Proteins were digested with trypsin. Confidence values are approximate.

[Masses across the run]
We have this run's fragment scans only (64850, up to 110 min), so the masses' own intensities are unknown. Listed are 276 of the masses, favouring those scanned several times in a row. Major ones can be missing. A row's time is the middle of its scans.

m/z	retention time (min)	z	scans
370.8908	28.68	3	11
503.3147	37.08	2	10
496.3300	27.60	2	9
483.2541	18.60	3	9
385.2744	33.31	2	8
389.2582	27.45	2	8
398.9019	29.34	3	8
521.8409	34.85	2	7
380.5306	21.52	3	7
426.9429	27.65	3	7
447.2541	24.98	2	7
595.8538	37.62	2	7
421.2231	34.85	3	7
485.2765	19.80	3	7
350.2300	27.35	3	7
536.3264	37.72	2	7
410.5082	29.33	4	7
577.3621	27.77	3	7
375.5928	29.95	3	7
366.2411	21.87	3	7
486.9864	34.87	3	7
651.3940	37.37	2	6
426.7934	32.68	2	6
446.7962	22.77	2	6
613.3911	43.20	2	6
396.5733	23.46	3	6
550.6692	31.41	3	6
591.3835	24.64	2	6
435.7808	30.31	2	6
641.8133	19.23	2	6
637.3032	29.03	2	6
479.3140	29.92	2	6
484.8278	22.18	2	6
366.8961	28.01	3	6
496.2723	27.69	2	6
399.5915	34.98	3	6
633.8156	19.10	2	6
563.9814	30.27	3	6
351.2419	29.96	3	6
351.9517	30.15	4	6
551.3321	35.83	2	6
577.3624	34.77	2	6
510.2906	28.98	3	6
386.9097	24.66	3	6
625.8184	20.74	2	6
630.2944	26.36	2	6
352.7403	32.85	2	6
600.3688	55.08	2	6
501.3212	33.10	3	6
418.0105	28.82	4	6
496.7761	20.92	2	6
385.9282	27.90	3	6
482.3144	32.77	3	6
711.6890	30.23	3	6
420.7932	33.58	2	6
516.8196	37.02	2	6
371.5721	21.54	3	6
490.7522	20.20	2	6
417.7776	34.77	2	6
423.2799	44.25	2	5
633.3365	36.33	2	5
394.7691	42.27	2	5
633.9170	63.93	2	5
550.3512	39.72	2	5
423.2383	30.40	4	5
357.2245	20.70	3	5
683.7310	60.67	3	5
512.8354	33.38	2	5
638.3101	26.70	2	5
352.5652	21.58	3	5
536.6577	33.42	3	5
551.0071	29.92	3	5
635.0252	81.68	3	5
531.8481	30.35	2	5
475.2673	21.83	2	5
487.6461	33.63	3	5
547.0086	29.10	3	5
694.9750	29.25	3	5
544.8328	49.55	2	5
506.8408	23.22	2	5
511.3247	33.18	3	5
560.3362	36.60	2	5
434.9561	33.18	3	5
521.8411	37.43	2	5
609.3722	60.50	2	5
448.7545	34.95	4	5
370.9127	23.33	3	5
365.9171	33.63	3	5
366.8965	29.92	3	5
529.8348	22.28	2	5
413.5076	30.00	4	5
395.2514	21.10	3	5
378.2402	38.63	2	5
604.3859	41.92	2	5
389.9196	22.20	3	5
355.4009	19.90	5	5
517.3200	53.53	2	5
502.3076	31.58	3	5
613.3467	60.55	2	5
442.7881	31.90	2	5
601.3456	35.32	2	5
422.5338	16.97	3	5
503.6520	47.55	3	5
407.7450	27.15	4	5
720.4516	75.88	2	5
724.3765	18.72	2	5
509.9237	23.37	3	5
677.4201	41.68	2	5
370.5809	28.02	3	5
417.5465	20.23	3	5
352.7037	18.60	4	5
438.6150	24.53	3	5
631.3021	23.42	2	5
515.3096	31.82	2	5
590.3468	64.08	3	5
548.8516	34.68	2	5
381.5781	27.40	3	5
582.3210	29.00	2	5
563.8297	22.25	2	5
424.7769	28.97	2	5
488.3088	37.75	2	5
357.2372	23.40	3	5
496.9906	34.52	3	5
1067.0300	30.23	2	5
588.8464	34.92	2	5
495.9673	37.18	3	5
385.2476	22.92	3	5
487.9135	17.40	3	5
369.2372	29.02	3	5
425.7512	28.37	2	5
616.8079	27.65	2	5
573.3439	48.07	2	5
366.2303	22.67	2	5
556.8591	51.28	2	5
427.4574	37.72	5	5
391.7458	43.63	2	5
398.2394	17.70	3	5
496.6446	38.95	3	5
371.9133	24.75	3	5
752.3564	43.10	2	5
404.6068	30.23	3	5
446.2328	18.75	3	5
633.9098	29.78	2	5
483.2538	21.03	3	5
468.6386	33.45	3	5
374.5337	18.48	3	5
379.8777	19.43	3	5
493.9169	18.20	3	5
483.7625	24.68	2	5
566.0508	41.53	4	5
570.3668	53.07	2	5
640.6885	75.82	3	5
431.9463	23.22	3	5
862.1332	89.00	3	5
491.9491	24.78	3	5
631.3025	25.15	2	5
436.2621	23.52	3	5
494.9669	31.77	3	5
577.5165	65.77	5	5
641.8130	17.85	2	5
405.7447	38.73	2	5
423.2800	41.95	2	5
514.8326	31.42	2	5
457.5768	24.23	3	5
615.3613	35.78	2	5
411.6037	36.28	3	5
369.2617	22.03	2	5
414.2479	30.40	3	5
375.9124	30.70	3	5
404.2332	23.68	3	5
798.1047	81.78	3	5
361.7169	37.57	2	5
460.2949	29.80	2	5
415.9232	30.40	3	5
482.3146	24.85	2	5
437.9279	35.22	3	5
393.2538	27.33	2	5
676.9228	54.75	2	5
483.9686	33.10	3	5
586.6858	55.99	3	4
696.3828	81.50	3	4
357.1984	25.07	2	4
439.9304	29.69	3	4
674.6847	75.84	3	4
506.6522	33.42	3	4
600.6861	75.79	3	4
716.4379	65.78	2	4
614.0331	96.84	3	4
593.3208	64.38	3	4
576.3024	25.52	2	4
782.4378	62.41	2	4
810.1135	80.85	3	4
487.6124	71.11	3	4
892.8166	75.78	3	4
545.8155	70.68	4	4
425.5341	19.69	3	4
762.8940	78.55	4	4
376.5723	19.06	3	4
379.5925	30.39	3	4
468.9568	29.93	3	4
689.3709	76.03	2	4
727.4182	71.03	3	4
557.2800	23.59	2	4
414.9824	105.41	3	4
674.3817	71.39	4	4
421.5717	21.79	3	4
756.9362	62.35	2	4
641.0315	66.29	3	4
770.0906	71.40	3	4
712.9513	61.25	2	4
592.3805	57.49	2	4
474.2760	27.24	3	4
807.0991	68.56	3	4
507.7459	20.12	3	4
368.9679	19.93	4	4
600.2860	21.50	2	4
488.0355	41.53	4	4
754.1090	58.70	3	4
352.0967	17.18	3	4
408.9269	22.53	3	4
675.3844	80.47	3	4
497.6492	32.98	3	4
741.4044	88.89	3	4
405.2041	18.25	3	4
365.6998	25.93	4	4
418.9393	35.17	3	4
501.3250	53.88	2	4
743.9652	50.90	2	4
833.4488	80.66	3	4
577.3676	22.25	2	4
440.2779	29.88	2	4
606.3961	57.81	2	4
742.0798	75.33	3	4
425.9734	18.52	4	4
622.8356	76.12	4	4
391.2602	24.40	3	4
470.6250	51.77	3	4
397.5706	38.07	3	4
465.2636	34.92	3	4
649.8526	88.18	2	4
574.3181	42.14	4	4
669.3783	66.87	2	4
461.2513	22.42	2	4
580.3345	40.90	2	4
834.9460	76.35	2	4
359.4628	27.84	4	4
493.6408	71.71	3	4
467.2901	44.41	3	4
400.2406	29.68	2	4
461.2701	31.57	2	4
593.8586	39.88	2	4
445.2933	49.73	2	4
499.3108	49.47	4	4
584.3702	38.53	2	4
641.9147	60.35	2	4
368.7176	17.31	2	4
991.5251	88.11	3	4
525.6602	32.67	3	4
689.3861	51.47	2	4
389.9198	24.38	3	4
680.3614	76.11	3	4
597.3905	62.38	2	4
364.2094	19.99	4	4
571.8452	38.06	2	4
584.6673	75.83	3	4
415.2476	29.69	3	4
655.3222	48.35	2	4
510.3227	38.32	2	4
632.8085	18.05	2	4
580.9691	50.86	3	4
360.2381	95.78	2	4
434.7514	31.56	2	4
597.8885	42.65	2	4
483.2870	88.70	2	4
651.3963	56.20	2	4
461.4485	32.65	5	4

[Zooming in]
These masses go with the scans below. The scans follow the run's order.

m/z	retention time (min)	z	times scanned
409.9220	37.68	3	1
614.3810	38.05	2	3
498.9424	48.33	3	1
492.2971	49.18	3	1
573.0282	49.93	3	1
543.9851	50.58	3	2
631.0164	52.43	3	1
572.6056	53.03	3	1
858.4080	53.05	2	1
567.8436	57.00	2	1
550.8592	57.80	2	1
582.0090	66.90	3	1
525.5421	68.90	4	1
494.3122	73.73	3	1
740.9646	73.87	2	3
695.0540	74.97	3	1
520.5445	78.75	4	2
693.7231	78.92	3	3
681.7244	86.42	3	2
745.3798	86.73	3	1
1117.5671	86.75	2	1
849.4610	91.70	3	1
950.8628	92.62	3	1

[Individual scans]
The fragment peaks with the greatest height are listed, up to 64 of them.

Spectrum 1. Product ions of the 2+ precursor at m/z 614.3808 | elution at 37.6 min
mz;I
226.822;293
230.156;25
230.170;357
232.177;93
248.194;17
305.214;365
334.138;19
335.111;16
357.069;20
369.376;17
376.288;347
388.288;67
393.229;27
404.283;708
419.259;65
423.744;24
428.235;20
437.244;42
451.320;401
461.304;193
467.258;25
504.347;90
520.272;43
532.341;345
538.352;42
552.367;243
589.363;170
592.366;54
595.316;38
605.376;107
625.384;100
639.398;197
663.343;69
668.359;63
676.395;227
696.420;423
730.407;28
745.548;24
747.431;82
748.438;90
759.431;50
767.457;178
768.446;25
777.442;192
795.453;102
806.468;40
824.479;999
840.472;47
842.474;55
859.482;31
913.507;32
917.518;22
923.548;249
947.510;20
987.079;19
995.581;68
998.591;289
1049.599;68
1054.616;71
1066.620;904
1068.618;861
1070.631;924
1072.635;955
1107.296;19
Explained peaks:
ion	m/z
y6	824.479
b1	404.283
y4	696.420
y1	451.320
tag ion	305.214
a1	376.288
b3	532.341
y2	552.367
b5	676.395
y3	639.398
b2	461.304
b6	777.442
y5	767.457
b4	589.363
p-H2O++	605.376
a3	504.347
b6-H2O	759.431
y6-H2O	806.468
Candidate peptides:
* (+304.21)-VGAGSTK(+304.21) (very strong)

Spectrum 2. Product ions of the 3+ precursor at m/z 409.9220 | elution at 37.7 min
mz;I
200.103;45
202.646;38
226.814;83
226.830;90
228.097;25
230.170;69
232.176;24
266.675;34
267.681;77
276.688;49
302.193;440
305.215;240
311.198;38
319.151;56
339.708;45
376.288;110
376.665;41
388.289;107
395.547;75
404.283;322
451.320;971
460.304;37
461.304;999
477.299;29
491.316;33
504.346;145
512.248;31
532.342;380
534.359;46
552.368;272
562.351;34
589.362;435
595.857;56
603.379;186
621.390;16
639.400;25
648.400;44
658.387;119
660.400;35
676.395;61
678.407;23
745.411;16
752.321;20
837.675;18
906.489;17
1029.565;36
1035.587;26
Same neutral mass as scan 1, in a different charge state and at about the same time. The peaks in common include that scan's b1, b2, b3, b4, b5, y1, y2 and y3.
Explained peaks:
ion	m/z
b2	461.304
y1	451.320
b4	589.362
b3	532.342
b1	404.283
y2	552.368
tag ion	305.215
a3	504.346
b5-H2O	658.387
a1	376.288
y2-H2O++	267.681
b5	676.395
y2++	276.688
y2-H2O	534.359
y4-H2O++	339.708
a5	648.400
y3-H2O++	311.198
y3	639.400
y4-H2O	678.407
y3-H2O	621.390
Candidate peptides:
* (+304.21)-VGAGSTK(+304.21) (very strong)

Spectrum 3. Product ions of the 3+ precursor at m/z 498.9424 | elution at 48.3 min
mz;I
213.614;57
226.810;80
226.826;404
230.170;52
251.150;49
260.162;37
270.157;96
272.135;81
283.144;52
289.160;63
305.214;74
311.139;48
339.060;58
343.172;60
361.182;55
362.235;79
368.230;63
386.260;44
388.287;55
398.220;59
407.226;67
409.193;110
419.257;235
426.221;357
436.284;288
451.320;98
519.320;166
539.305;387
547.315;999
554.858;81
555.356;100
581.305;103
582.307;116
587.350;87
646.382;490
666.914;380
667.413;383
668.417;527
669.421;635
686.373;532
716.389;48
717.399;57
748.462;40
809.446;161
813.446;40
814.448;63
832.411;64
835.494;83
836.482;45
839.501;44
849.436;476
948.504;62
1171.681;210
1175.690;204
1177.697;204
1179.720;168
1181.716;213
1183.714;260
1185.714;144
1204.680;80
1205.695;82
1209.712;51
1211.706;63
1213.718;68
Explained peaks:
ion	m/z
b3	547.315
y5	686.373
b4	646.382
y6	849.436
y4	539.305
y3	426.221
b2	419.257
a3	519.320
b5	809.446
y3-NH3	409.193
y4++	270.157
y2-NH3	272.135
b1	362.235
tag ion	305.214
y6-NH3	832.411
y2	289.160
y7	948.504
int(FIH)	398.220
y3++	213.614
int(YF-CO)	283.144
int(IH)	251.150
int(YF)	311.139
Candidate peptides:
* (+304.21)-GGQVYFIHNR (very strong)

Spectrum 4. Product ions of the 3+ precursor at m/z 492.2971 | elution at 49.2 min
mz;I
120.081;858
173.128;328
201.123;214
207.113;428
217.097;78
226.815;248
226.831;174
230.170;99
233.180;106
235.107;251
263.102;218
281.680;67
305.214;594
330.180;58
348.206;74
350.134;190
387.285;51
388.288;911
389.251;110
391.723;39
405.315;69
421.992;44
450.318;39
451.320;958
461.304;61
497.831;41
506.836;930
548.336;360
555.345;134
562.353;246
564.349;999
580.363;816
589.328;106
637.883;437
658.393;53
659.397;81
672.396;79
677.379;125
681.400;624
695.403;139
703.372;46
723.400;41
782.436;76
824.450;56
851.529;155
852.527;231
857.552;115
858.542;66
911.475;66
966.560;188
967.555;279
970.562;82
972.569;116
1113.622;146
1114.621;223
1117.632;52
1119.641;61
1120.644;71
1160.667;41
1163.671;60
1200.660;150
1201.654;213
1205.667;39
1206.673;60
Explained peaks:
ion	m/z
y4++	564.349
y1	451.320
y3++	506.836
Imm-F	120.081
y2	580.363
y6++	681.400
tag ion	305.214
y5++	637.883
int(SF-CO)	207.113
int(DK(+304.21))	548.336
a2	173.128
int(SF)	235.107
y2-H2O	562.353
int(FD)	263.102
b2	201.123
int(SFD)	350.134
int(FDK(+304.21))	695.403
y4-H2O++	555.345
int(DK(+304.21)E)	677.379
y6-H2O++	672.396
int(SF-H2O)	217.097
int(SFDK(+304.21))	782.436
y2-H2O++	281.680
b3-H2O	330.180
int(FDK(+304.21)E)	824.450
y3-H2O++	497.831
Candidate peptides:
* LSFDK(+304.21)EK(+304.21) (very strong)

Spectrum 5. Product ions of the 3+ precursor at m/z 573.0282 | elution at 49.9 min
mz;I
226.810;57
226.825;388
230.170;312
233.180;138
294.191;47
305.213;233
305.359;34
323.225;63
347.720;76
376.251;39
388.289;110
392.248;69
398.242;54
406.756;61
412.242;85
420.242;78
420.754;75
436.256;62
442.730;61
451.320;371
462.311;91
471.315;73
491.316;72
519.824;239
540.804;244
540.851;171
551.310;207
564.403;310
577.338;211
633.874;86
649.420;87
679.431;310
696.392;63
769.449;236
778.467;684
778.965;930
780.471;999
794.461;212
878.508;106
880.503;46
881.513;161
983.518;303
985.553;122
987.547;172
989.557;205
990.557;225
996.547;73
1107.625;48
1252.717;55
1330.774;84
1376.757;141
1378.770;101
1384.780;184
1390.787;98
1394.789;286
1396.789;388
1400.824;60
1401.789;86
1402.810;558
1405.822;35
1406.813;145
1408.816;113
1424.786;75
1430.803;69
Explained peaks:
ion	m/z
y1	451.320
y3	679.431
y2	564.403
b4++	519.824
tag ion	305.213
y4	794.461
b5++	577.338
b3++	462.311
b6++	633.874
b2	491.316
b1	392.248
Candidate peptides:
* (+304.21)-SVK(+304.21)N(+0.98)DLK(+304.21) (very strong)

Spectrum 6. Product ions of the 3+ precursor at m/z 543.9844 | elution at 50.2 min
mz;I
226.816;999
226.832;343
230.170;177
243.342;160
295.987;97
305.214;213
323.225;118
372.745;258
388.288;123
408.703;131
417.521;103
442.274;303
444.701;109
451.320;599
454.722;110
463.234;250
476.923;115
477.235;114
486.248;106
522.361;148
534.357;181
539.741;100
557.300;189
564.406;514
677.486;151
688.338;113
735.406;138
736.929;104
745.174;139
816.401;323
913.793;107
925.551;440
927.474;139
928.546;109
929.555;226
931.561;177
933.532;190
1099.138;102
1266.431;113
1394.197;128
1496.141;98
Explained peaks:
ion	m/z
y1	451.320
y2	564.406
b4	816.401
b1	442.274
tag ion	305.214
b2	557.300
y3	677.486
b4++	408.703
b5++	477.235
b3	688.338
Candidate peptides:
* (+304.21)-HDMQHLLK(+304.21) (very strong)

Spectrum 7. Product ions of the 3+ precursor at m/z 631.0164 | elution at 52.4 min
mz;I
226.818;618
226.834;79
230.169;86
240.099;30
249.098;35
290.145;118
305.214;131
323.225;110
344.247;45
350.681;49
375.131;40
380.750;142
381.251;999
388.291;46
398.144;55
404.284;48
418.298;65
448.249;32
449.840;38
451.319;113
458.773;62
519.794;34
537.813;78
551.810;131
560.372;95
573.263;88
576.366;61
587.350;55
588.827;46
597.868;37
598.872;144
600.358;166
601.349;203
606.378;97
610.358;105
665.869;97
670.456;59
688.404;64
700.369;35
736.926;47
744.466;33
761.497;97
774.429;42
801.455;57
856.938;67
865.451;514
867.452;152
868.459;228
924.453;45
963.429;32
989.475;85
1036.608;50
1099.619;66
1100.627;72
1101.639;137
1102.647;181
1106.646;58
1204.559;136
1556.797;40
Explained peaks:
ion	m/z
b8-H2O++	601.349
y11	1204.559
tag ion	305.214
y2	290.145
b8++	610.358
y5	573.263
b1	418.298
b10++	688.404
b3-NH3	670.456
b12++	801.455
b11++	736.926
b3++	344.247
Candidate peptides:
* (+304.21)-IIRPSANYVGPEDR (strong)

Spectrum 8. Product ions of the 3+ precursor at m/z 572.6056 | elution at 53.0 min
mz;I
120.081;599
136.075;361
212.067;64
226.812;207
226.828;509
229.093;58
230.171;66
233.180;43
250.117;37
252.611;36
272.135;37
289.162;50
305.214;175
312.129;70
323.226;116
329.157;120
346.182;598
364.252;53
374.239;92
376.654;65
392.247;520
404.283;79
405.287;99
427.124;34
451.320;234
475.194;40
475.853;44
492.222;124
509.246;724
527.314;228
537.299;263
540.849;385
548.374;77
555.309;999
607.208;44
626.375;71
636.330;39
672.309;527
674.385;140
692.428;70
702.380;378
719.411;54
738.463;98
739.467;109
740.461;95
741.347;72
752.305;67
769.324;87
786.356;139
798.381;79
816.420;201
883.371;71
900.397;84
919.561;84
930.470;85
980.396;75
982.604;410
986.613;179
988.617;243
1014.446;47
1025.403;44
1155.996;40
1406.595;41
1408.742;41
Explained peaks:
ion	m/z
b2	555.309
y4	509.246
Imm-F	120.081
y3	346.182
y5	672.309
b1	392.247
b3	702.380
Imm-Y	136.075
b2-H2O	537.299
a2	527.314
b4	816.420
tag ion	305.214
a3	674.385
y6	786.356
y4-NH3	492.222
y3-NH3	329.157
y6-NH3	769.324
b5	930.470
y7	900.397
y7-NH3	883.371
int(NN)	229.093
a1	364.252
y2	289.162
y8	1014.446
y2-NH3	272.135
Candidate peptides:
* (+304.21)-SYFNNNYYGNR (very strong)

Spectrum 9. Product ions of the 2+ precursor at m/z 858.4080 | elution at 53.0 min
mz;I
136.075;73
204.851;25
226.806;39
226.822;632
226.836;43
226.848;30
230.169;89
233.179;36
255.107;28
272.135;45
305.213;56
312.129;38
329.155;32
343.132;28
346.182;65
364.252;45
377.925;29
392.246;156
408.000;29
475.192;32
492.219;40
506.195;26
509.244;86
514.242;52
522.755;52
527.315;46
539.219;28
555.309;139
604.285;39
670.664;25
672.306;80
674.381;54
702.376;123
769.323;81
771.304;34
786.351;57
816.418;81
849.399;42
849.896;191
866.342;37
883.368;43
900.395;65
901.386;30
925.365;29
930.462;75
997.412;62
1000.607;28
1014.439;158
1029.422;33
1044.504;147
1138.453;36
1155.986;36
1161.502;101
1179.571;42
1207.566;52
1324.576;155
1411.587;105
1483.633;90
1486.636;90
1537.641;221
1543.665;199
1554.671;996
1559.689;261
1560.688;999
The same neutral mass as scan 8, in a different charge state and at about the same time. Shared peaks include scan 8's b4, b5, y3, y4, y5, y6, y7 and y8.
Explained peaks:
ion	m/z
p-NH3++	849.896
y8	1014.439
b1	392.246
y10	1324.576
b6	1044.504
b2	555.309
b3	702.376
y9	1161.502
y4	509.244
b4	816.418
y6-NH3	769.323
y5	672.306
b5	930.462
Imm-Y	136.075
y7	900.395
y3	346.182
y8-NH3	997.412
y6	786.351
tag ion	305.213
a3	674.381
b7	1207.566
a2	527.315
y2-NH3	272.135
a1	364.252
y7-NH3	883.368
a7	1179.571
p-H2O++	849.399
y4-NH3	492.219
y3-NH3	329.155
int(NNN)	343.132
int(NNNY)	506.195
Candidate peptides:
* (+304.21)-SYFNNNYYGNR (very strong)

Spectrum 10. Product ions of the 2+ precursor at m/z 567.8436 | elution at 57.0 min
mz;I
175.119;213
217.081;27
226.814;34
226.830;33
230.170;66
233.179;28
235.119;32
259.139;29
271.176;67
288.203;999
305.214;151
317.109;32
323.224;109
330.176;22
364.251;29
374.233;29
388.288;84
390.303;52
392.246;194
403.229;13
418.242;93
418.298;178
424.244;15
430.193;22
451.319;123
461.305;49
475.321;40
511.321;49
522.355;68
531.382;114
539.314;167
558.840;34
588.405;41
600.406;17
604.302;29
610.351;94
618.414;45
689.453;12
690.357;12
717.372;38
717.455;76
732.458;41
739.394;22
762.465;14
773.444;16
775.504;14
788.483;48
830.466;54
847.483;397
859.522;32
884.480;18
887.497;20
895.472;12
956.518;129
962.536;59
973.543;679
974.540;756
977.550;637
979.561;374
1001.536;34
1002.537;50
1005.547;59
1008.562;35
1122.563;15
Explained peaks:
ion	m/z
y2	288.203
b5	847.483
y1	175.119
b1	418.298
tag ion	305.214
b2	531.382
y2-NH3	271.176
a1	390.303
b3	618.414
b4	732.458
p-H2O++	558.840
int(SND)	317.109
y5	604.302
y4++	259.139
int(ISND)	430.193
b3-H2O	600.406
y3	403.229
Candidate peptides:
* (+304.21)-LISNDLR (very strong)

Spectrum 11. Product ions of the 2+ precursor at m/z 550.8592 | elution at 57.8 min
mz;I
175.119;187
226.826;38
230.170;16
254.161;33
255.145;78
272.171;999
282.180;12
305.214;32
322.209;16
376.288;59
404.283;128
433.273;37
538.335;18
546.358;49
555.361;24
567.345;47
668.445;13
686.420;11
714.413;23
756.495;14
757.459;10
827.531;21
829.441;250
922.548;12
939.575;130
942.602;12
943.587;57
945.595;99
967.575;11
Explained peaks:
ion	m/z
y1	175.119
b2	546.358
b1	433.273
tag ion	305.214
y5	555.361
b5	827.531
y5-NH3	538.335
b4	756.495
y6	668.445
Candidate peptides:
* (+304.21)-QIPIAVR (weak)
* (+304.21)-QIPLAVR (very weak)

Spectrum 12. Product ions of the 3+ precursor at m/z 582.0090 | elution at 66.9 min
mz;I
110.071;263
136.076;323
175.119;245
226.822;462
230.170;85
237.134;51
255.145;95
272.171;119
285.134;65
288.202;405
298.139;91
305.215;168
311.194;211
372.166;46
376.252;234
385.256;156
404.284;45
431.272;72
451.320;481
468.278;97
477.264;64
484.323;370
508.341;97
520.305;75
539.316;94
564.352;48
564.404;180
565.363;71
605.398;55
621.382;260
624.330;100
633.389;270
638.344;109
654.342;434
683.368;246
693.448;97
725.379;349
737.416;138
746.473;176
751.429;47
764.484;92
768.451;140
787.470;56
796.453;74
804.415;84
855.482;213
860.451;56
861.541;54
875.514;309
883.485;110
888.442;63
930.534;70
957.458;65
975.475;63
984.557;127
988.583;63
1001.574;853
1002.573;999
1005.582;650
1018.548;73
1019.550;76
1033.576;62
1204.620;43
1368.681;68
Explained peaks:
ion	m/z
y1	451.320
Imm-Y	136.076
b3	683.368
y2	564.404
y4-H2O	746.473
tag ion	305.215
b5	883.485
b1	468.278
y3	693.448
y4	764.484
b4	796.453
y5++	431.272
y5	861.541
Candidate peptides:
* (+304.21)-YNTLSPAELK(+304.21) (very strong)
Probable co-eluting peptide: (+304.21)-AYDAYSFHVLPR (3+, m/z 581.64): y1 175.119, y2 272.171, y3 385.256, y4 484.323, b2 539.316, y5 621.382, b3 654.342, b4 725.379, y6 768.451, y7 855.482, b5 888.442, b6 975.475, y8 1018.548, y10 1204.620

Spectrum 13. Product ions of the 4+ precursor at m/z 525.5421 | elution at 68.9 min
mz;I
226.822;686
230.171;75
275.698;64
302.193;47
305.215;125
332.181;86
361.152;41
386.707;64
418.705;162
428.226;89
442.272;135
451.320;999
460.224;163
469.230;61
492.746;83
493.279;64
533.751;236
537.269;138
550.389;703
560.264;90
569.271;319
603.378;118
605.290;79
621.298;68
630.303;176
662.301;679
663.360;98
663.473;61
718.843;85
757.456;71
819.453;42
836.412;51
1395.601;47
Explained peaks:
ion	m/z
y1	451.320
y2	550.389
b9++	662.301
b7++	569.271
b6++	533.751
b5-H2O++	460.224
b4++	418.705
b1	442.272
tag ion	305.215
b7-H2O++	560.264
b10++	718.843
y2++	275.698
b5++	469.230
y3	663.473
Candidate peptides:
* (+304.21)-HM(+15.99)GW(+3.99)TEAADLIVK(+304.21) (strong)

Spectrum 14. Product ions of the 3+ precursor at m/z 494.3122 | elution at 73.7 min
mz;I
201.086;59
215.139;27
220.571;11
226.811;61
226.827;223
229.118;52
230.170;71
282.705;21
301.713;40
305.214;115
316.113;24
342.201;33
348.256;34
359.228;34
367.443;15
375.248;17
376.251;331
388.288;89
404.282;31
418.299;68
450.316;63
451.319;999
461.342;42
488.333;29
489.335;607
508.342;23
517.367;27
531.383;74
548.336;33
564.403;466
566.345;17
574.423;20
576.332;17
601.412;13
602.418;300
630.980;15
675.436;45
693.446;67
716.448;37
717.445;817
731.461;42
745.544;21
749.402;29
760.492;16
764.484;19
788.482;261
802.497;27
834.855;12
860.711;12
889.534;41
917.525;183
Explained peaks:
ion	m/z
y1	451.319
b4	717.445
b2	489.335
y2	564.403
b1	376.251
b3	602.418
b5	788.482
b6	917.525
tag ion	305.214
y3	693.446
int(AE)	201.086
int(LD)	229.118
y3-H2O	675.436
a2	461.342
a6	889.534
a1	348.256
int(LLD)	342.201
int(DAE)	316.113
y2++	282.705
a3	574.423
y4	764.484
a5	760.492
Candidate peptides:
* (+304.21)-ALLDAELK(+304.21) (very strong)

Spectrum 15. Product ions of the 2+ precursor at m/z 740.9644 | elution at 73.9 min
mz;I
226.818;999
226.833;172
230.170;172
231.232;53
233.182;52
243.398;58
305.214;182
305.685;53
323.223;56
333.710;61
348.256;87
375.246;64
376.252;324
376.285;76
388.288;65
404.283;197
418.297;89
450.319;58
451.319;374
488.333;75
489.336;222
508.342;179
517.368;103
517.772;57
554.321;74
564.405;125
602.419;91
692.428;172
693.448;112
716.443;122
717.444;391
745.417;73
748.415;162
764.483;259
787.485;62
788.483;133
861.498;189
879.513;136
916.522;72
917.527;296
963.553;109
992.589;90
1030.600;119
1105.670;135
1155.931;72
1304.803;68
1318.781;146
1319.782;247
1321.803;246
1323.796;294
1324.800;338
The same neutral mass as scan 14, at another charge and at about the same time. Shared peaks include scan 14's b3, b4, b5, b6, y1, y2, y3 and y4.
Explained peaks:
ion	m/z
b4	717.444
y1	451.319
b1	376.252
b6	917.527
y4	764.483
b2	489.336
y5-H2O	861.498
tag ion	305.214
y5	879.513
y7	1105.670
b5	788.483
y2	564.405
b7	1030.600
y3	693.448
b3	602.419
y6	992.589
a1	348.256
Candidate peptides:
* (+304.21)-ALLDAELK(+304.21) (very strong)

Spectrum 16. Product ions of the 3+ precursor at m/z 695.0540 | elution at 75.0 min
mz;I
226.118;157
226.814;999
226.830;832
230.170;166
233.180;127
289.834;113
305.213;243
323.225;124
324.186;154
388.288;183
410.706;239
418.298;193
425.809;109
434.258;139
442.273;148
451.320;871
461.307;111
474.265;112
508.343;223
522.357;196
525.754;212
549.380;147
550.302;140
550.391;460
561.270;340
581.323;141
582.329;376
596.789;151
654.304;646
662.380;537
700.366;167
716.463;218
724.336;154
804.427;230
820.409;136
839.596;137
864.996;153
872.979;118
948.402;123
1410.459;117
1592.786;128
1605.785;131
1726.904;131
Compared with scan 13, this peptide measures about 16.00 Da lighter. The peaks in common include that scan's b1, y1 and y2. Shifted by that mass, divided by the ion's charge: scan 13's b4++ to 410.706, b6++ to 525.754, b7++ to 561.270, b9++ to 654.304.
Explained peaks:
ion	m/z
y1	451.320
b9++	654.304
y2	550.391
b7++	561.270
tag ion	305.213
b4++	410.706
b6++	525.754
b8++	596.789
b1	442.273
b4	820.409
Candidate peptides:
* (+304.21)-HMGW(+3.99)TEAADLIVK(+304.21) (strong)

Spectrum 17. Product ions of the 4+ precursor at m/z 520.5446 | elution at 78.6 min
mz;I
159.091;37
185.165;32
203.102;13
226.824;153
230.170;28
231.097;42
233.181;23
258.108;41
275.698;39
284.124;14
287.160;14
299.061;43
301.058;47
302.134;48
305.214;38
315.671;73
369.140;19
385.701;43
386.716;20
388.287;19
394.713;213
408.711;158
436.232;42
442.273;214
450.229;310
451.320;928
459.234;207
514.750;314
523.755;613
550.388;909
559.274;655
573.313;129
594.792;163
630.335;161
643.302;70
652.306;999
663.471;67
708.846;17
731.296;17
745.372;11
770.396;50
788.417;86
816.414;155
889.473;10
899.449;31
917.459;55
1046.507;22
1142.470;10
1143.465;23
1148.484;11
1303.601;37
Compared with scan 16, the neutral mass is about 3.99 Da lighter. The peaks in common include scan 16's b1, y1 and y2. Moved by the same mass, divided by the ion's charge: scan 16's b4 to 816.414, b4++ to 408.711, b6++ to 523.755, b7++ to 559.274, b8++ to 594.792.
Explained peaks:
ion	m/z
b9++	652.306
y1	451.320
y2	550.388
b7++	559.274
b6++	523.755
b6-H2O++	514.750
b5-H2O++	450.229
b1	442.273
b5++	459.234
b8++	594.792
b3	630.335
b4++	408.711
b4	816.414
b2	573.313
a4	788.417
b3++	315.671
b9-H2O++	643.302
y3	663.471
b5	917.459
int(TEA)	302.134
int(TE)	231.097
int(AAD)	258.108
y2++	275.698
tag ion	305.214
Imm-W	159.091
b9	1303.601
b5-H2O	899.449
b6	1046.507
b10++	708.846
b2++	287.160
int(TEA-H2O)	284.124
int(TE-CO)	203.102
Candidate peptides:
* (+304.21)-HMGWTEAADLIVK(+304.21) (very strong)

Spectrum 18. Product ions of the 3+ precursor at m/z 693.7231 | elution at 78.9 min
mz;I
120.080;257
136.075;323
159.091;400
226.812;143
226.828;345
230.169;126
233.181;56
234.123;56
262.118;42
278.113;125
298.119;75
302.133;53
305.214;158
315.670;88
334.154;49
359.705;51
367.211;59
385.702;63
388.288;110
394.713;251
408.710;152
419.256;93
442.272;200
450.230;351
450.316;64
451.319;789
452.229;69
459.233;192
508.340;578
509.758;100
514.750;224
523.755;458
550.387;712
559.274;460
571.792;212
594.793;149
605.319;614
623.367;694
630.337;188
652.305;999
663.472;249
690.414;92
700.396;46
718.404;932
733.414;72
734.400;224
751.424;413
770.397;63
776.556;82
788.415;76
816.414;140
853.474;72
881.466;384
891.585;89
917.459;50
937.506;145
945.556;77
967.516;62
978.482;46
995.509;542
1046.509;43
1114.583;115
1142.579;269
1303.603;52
Same neutral mass as scan 17, at another charge and at about the same time. The peaks in common include scan 17's b6++, b7++, b8++, b9, b9++, y1, y2 and y3.
Explained peaks:
ion	m/z
b9++	652.305
y1	451.319
y2	550.387
y9-H2O++	623.367
b7++	559.274
b6++	523.755
Imm-W	159.091
b5-H2O++	450.230
y3	663.472
b6-H2O++	514.750
b1	442.272
b5++	459.233
b3	630.337
tag ion	305.214
b4++	408.710
b8++	594.793
b4	816.414
y5	891.585
b3++	315.670
y4	776.556
a4	788.415
int(TEA)	302.133
b9	1303.603
b5	917.459
b6	1046.509
Candidate peptides:
* (+304.21)-HMGWTEAADLIVK(+304.21) (very strong)
Probable co-eluting peptide: (+304.21)-NGELYNFWQDGK(+304.21) (3+, m/z 693.70): y2 508.340, b3 605.319, b4 718.404, y4 751.424, b5 881.466, y5 937.506, b6 995.509, b7 1142.579

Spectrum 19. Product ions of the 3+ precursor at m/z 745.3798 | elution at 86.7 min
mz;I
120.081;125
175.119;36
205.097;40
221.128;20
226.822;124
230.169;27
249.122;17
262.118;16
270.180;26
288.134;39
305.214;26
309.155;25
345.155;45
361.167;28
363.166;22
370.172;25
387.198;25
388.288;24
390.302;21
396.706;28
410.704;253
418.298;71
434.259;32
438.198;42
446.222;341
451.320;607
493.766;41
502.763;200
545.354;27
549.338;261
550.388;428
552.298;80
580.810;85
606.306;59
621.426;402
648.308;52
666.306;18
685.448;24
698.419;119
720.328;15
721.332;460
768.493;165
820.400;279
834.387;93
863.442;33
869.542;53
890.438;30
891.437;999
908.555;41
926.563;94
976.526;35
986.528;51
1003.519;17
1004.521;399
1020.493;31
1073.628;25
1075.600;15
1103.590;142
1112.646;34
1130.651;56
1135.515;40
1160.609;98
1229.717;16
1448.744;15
Explained peaks:
ion	m/z
b2	549.338
Imm-F	120.081
y6	834.387
b1	418.298
y5	648.308
b6	986.528
y9	1135.515
y1	175.119
y8	1020.493
tag ion	305.214
y3-NH3	370.172
y3	387.198
a1	390.302
Candidate peptides:
* (+304.21)-IMPPNEIDSVWFNPDR (strong)
Probable co-eluting peptide: (+304.21)-EGDDVALVGFGTFAVK(+304.21) (3+, m/z 745.08): y1 451.320, y2 550.388, b3 606.306, y3 621.426, b4 721.332, y4 768.493, b5 820.400, y5 869.542, b6 891.437, y6 926.563, b7 1004.521, y7 1073.628, b8 1103.590, y8 1130.651, b9 1160.609, y9 1229.717

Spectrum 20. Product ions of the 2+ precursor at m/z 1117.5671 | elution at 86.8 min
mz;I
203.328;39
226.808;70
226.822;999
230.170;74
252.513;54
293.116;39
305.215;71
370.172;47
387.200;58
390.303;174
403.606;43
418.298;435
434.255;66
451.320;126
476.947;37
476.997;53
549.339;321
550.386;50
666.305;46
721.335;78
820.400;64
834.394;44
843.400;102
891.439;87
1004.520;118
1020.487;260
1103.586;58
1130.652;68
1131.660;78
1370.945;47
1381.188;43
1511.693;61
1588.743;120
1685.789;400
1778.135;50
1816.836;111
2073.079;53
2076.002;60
Same neutral mass as scan 19, at another charge and at about the same time. The peaks in common include scan 19's b1, b2, y3, y6 and y8.
Explained peaks:
ion	m/z
b1	418.298
y14	1685.789
b2	549.339
y8	1020.487
a1	390.303
y13	1588.743
y15	1816.836
y14++	843.400
tag ion	305.215
y3	387.200
y3-NH3	370.172
int(PPNEID)	666.305
y6	834.394
Candidate peptides:
* (+304.21)-IMPPNEIDSVWFNPDR (strong)
Probable co-eluting peptide: (+304.21)-EGDDVALVGFGTFAVK(+304.21) (2+, m/z 1117.12): y1 451.320, y2 550.386, b4 721.335, b5 820.400, b6 891.439, b7 1004.520, b8 1103.586, y8 1130.652

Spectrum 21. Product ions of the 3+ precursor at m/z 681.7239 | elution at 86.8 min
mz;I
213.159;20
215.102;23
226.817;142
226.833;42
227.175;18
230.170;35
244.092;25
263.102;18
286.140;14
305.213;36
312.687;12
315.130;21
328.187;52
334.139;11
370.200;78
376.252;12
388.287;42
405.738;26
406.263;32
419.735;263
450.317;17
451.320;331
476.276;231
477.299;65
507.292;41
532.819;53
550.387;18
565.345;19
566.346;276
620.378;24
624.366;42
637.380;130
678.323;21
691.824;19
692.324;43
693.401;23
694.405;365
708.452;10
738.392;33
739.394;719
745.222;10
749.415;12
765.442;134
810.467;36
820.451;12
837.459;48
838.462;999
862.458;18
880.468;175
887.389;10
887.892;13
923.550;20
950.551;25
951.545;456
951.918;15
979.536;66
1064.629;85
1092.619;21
Explained peaks:
ion	m/z
b5	838.462
b4	739.394
b6	951.545
y4	694.405
y1	451.320
y2	566.346
y6	880.468
y5	765.442
y3	637.380
b7	1064.629
y7	979.536
b2	477.299
int(DVI)	328.187
b3	624.366
tag ion	305.213
a5	810.467
b1	406.263
int(DAG)	244.092
int(DV)	215.102
int(DAGA)	315.130
y8	1092.619
a6	923.550
int(VI)	213.159
int(FD)	263.102
y6-H2O	862.458
int(IL)	227.175
int(VDA)	286.140
b5-H2O	820.451
int(AFD)	334.139
Candidate peptides:
* (+304.21)-TAFDVILVDAGAN(+0.98)K(+304.21) (very strong)

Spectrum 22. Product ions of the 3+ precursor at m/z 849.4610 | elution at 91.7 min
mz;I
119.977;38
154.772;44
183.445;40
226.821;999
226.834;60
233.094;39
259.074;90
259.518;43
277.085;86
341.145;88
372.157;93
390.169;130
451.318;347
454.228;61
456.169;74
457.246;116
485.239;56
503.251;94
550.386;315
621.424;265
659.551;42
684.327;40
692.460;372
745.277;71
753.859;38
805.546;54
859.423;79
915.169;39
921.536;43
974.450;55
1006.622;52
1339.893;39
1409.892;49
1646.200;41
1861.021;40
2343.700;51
Explained peaks:
ion	m/z
y4	692.460
y1	451.318
y2	550.386
y3	621.424
b3	390.169
b4	503.251
b3-H2O	372.157
b2-H2O	259.074
int(PNE)	341.145
b2	277.085
b8	859.423
int(DPNE)	456.169
int(PNEL)	454.228
b4-H2O	485.239
b9	974.450
y5	805.546
y7	1006.622
Candidate peptides:
* EM(+15.99)LIADGIDPNELLNSLAAVK(+304.21) (very strong)

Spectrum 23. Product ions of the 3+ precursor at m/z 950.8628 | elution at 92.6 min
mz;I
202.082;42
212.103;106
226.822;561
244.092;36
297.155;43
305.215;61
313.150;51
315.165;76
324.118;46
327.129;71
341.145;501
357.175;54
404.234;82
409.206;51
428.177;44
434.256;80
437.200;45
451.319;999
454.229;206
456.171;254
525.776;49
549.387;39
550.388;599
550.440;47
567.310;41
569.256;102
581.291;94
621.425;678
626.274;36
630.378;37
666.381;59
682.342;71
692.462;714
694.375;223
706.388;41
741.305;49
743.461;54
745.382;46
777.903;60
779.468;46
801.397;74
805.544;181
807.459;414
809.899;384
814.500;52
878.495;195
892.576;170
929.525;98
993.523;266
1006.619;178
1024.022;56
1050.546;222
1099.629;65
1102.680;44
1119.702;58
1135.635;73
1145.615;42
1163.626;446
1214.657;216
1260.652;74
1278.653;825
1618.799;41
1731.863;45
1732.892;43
Relative to scan 22, this peptide measures about 304.21 Da heavier. Shared peaks include that scan's y1, y2, y3, y4, y5 and y7. Shifted by that mass: scan 22's b2 to 581.291, b3 to 694.375, b4 to 807.459, b8 to 1163.626, b9 to 1278.653.
Explained peaks:
ion	m/z
y1	451.319
b9	1278.653
y4	692.462
y3	621.425
y2	550.388
int(PNE)	341.145
b8	1163.626
b4	807.459
b6	993.523
int(DPNE)	456.171
b3	694.375
b7	1050.546
b9-CH4SO	1214.657
int(PNEL)	454.229
b5	878.495
y5	805.544
y7	1006.619
y6	892.576
int(PN)	212.103
y15++	929.525
b2	581.291
b1	434.256
int(LNS)	315.165
b9-H2O	1260.652
a8	1135.635
int(DPN)	327.129
b8-CH4SO	1099.629
tag ion	305.215
a3	666.381
y8	1119.702
b4-CH4SO	743.461
int(NEL)	357.175
b5-CH4SO	814.500
a4	779.468
b13	1731.863
y8-NH3	1102.680
int(LNS-H2O)	297.155
int(NS)	202.082
b8-H2O	1145.615
b12	1618.799
int(PNELL)	567.310
b3-CH4SO	630.378
int(NE)	244.092
Candidate peptides:
* (+304.21)-EM(+15.99)LIADGIDPNELLNSLAAVK(+304.21) (very strong)

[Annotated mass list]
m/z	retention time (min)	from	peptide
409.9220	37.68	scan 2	(+304.21)-VGAGSTK(+304.21)
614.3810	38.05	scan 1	(+304.21)-VGAGSTK(+304.21)
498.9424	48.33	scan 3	(+304.21)-GGQVYFIHNR
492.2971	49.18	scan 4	LSFDK(+304.21)EK(+304.21)
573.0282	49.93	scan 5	(+304.21)-SVK(+304.21)N(+0.98)DLK(+304.21)
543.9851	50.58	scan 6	(+304.21)-HDMQHLLK(+304.21)
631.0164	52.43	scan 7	(+304.21)-IIRPSANYVGPEDR
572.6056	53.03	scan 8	(+304.21)-SYFNNNYYGNR
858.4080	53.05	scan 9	(+304.21)-SYFNNNYYGNR
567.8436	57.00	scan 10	(+304.21)-LISNDLR
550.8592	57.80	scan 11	(+304.21)-QIPIAVR (I or L uncertain)
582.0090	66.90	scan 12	(+304.21)-YNTLSPAELK(+304.21)
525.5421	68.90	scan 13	(+304.21)-HM(+15.99)GW(+3.99)TEAADLIVK(+304.21)
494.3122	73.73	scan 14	(+304.21)-ALLDAELK(+304.21)
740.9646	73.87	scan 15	(+304.21)-ALLDAELK(+304.21)
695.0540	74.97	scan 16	(+304.21)-HMGW(+3.99)TEAADLIVK(+304.21)
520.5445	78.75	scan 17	(+304.21)-HMGWTEAADLIVK(+304.21)
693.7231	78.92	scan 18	(+304.21)-HMGWTEAADLIVK(+304.21)
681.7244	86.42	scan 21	(+304.21)-TAFDVILVDAGAN(+0.98)K(+304.21)
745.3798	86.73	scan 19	(+304.21)-IMPPNEIDSVWFNPDR
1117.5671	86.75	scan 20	(+304.21)-IMPPNEIDSVWFNPDR
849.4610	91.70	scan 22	EM(+15.99)LIADGIDPNELLNSLAAVK(+304.21)
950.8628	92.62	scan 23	(+304.21)-EM(+15.99)LIADGIDPNELLNSLAAVK(+304.21)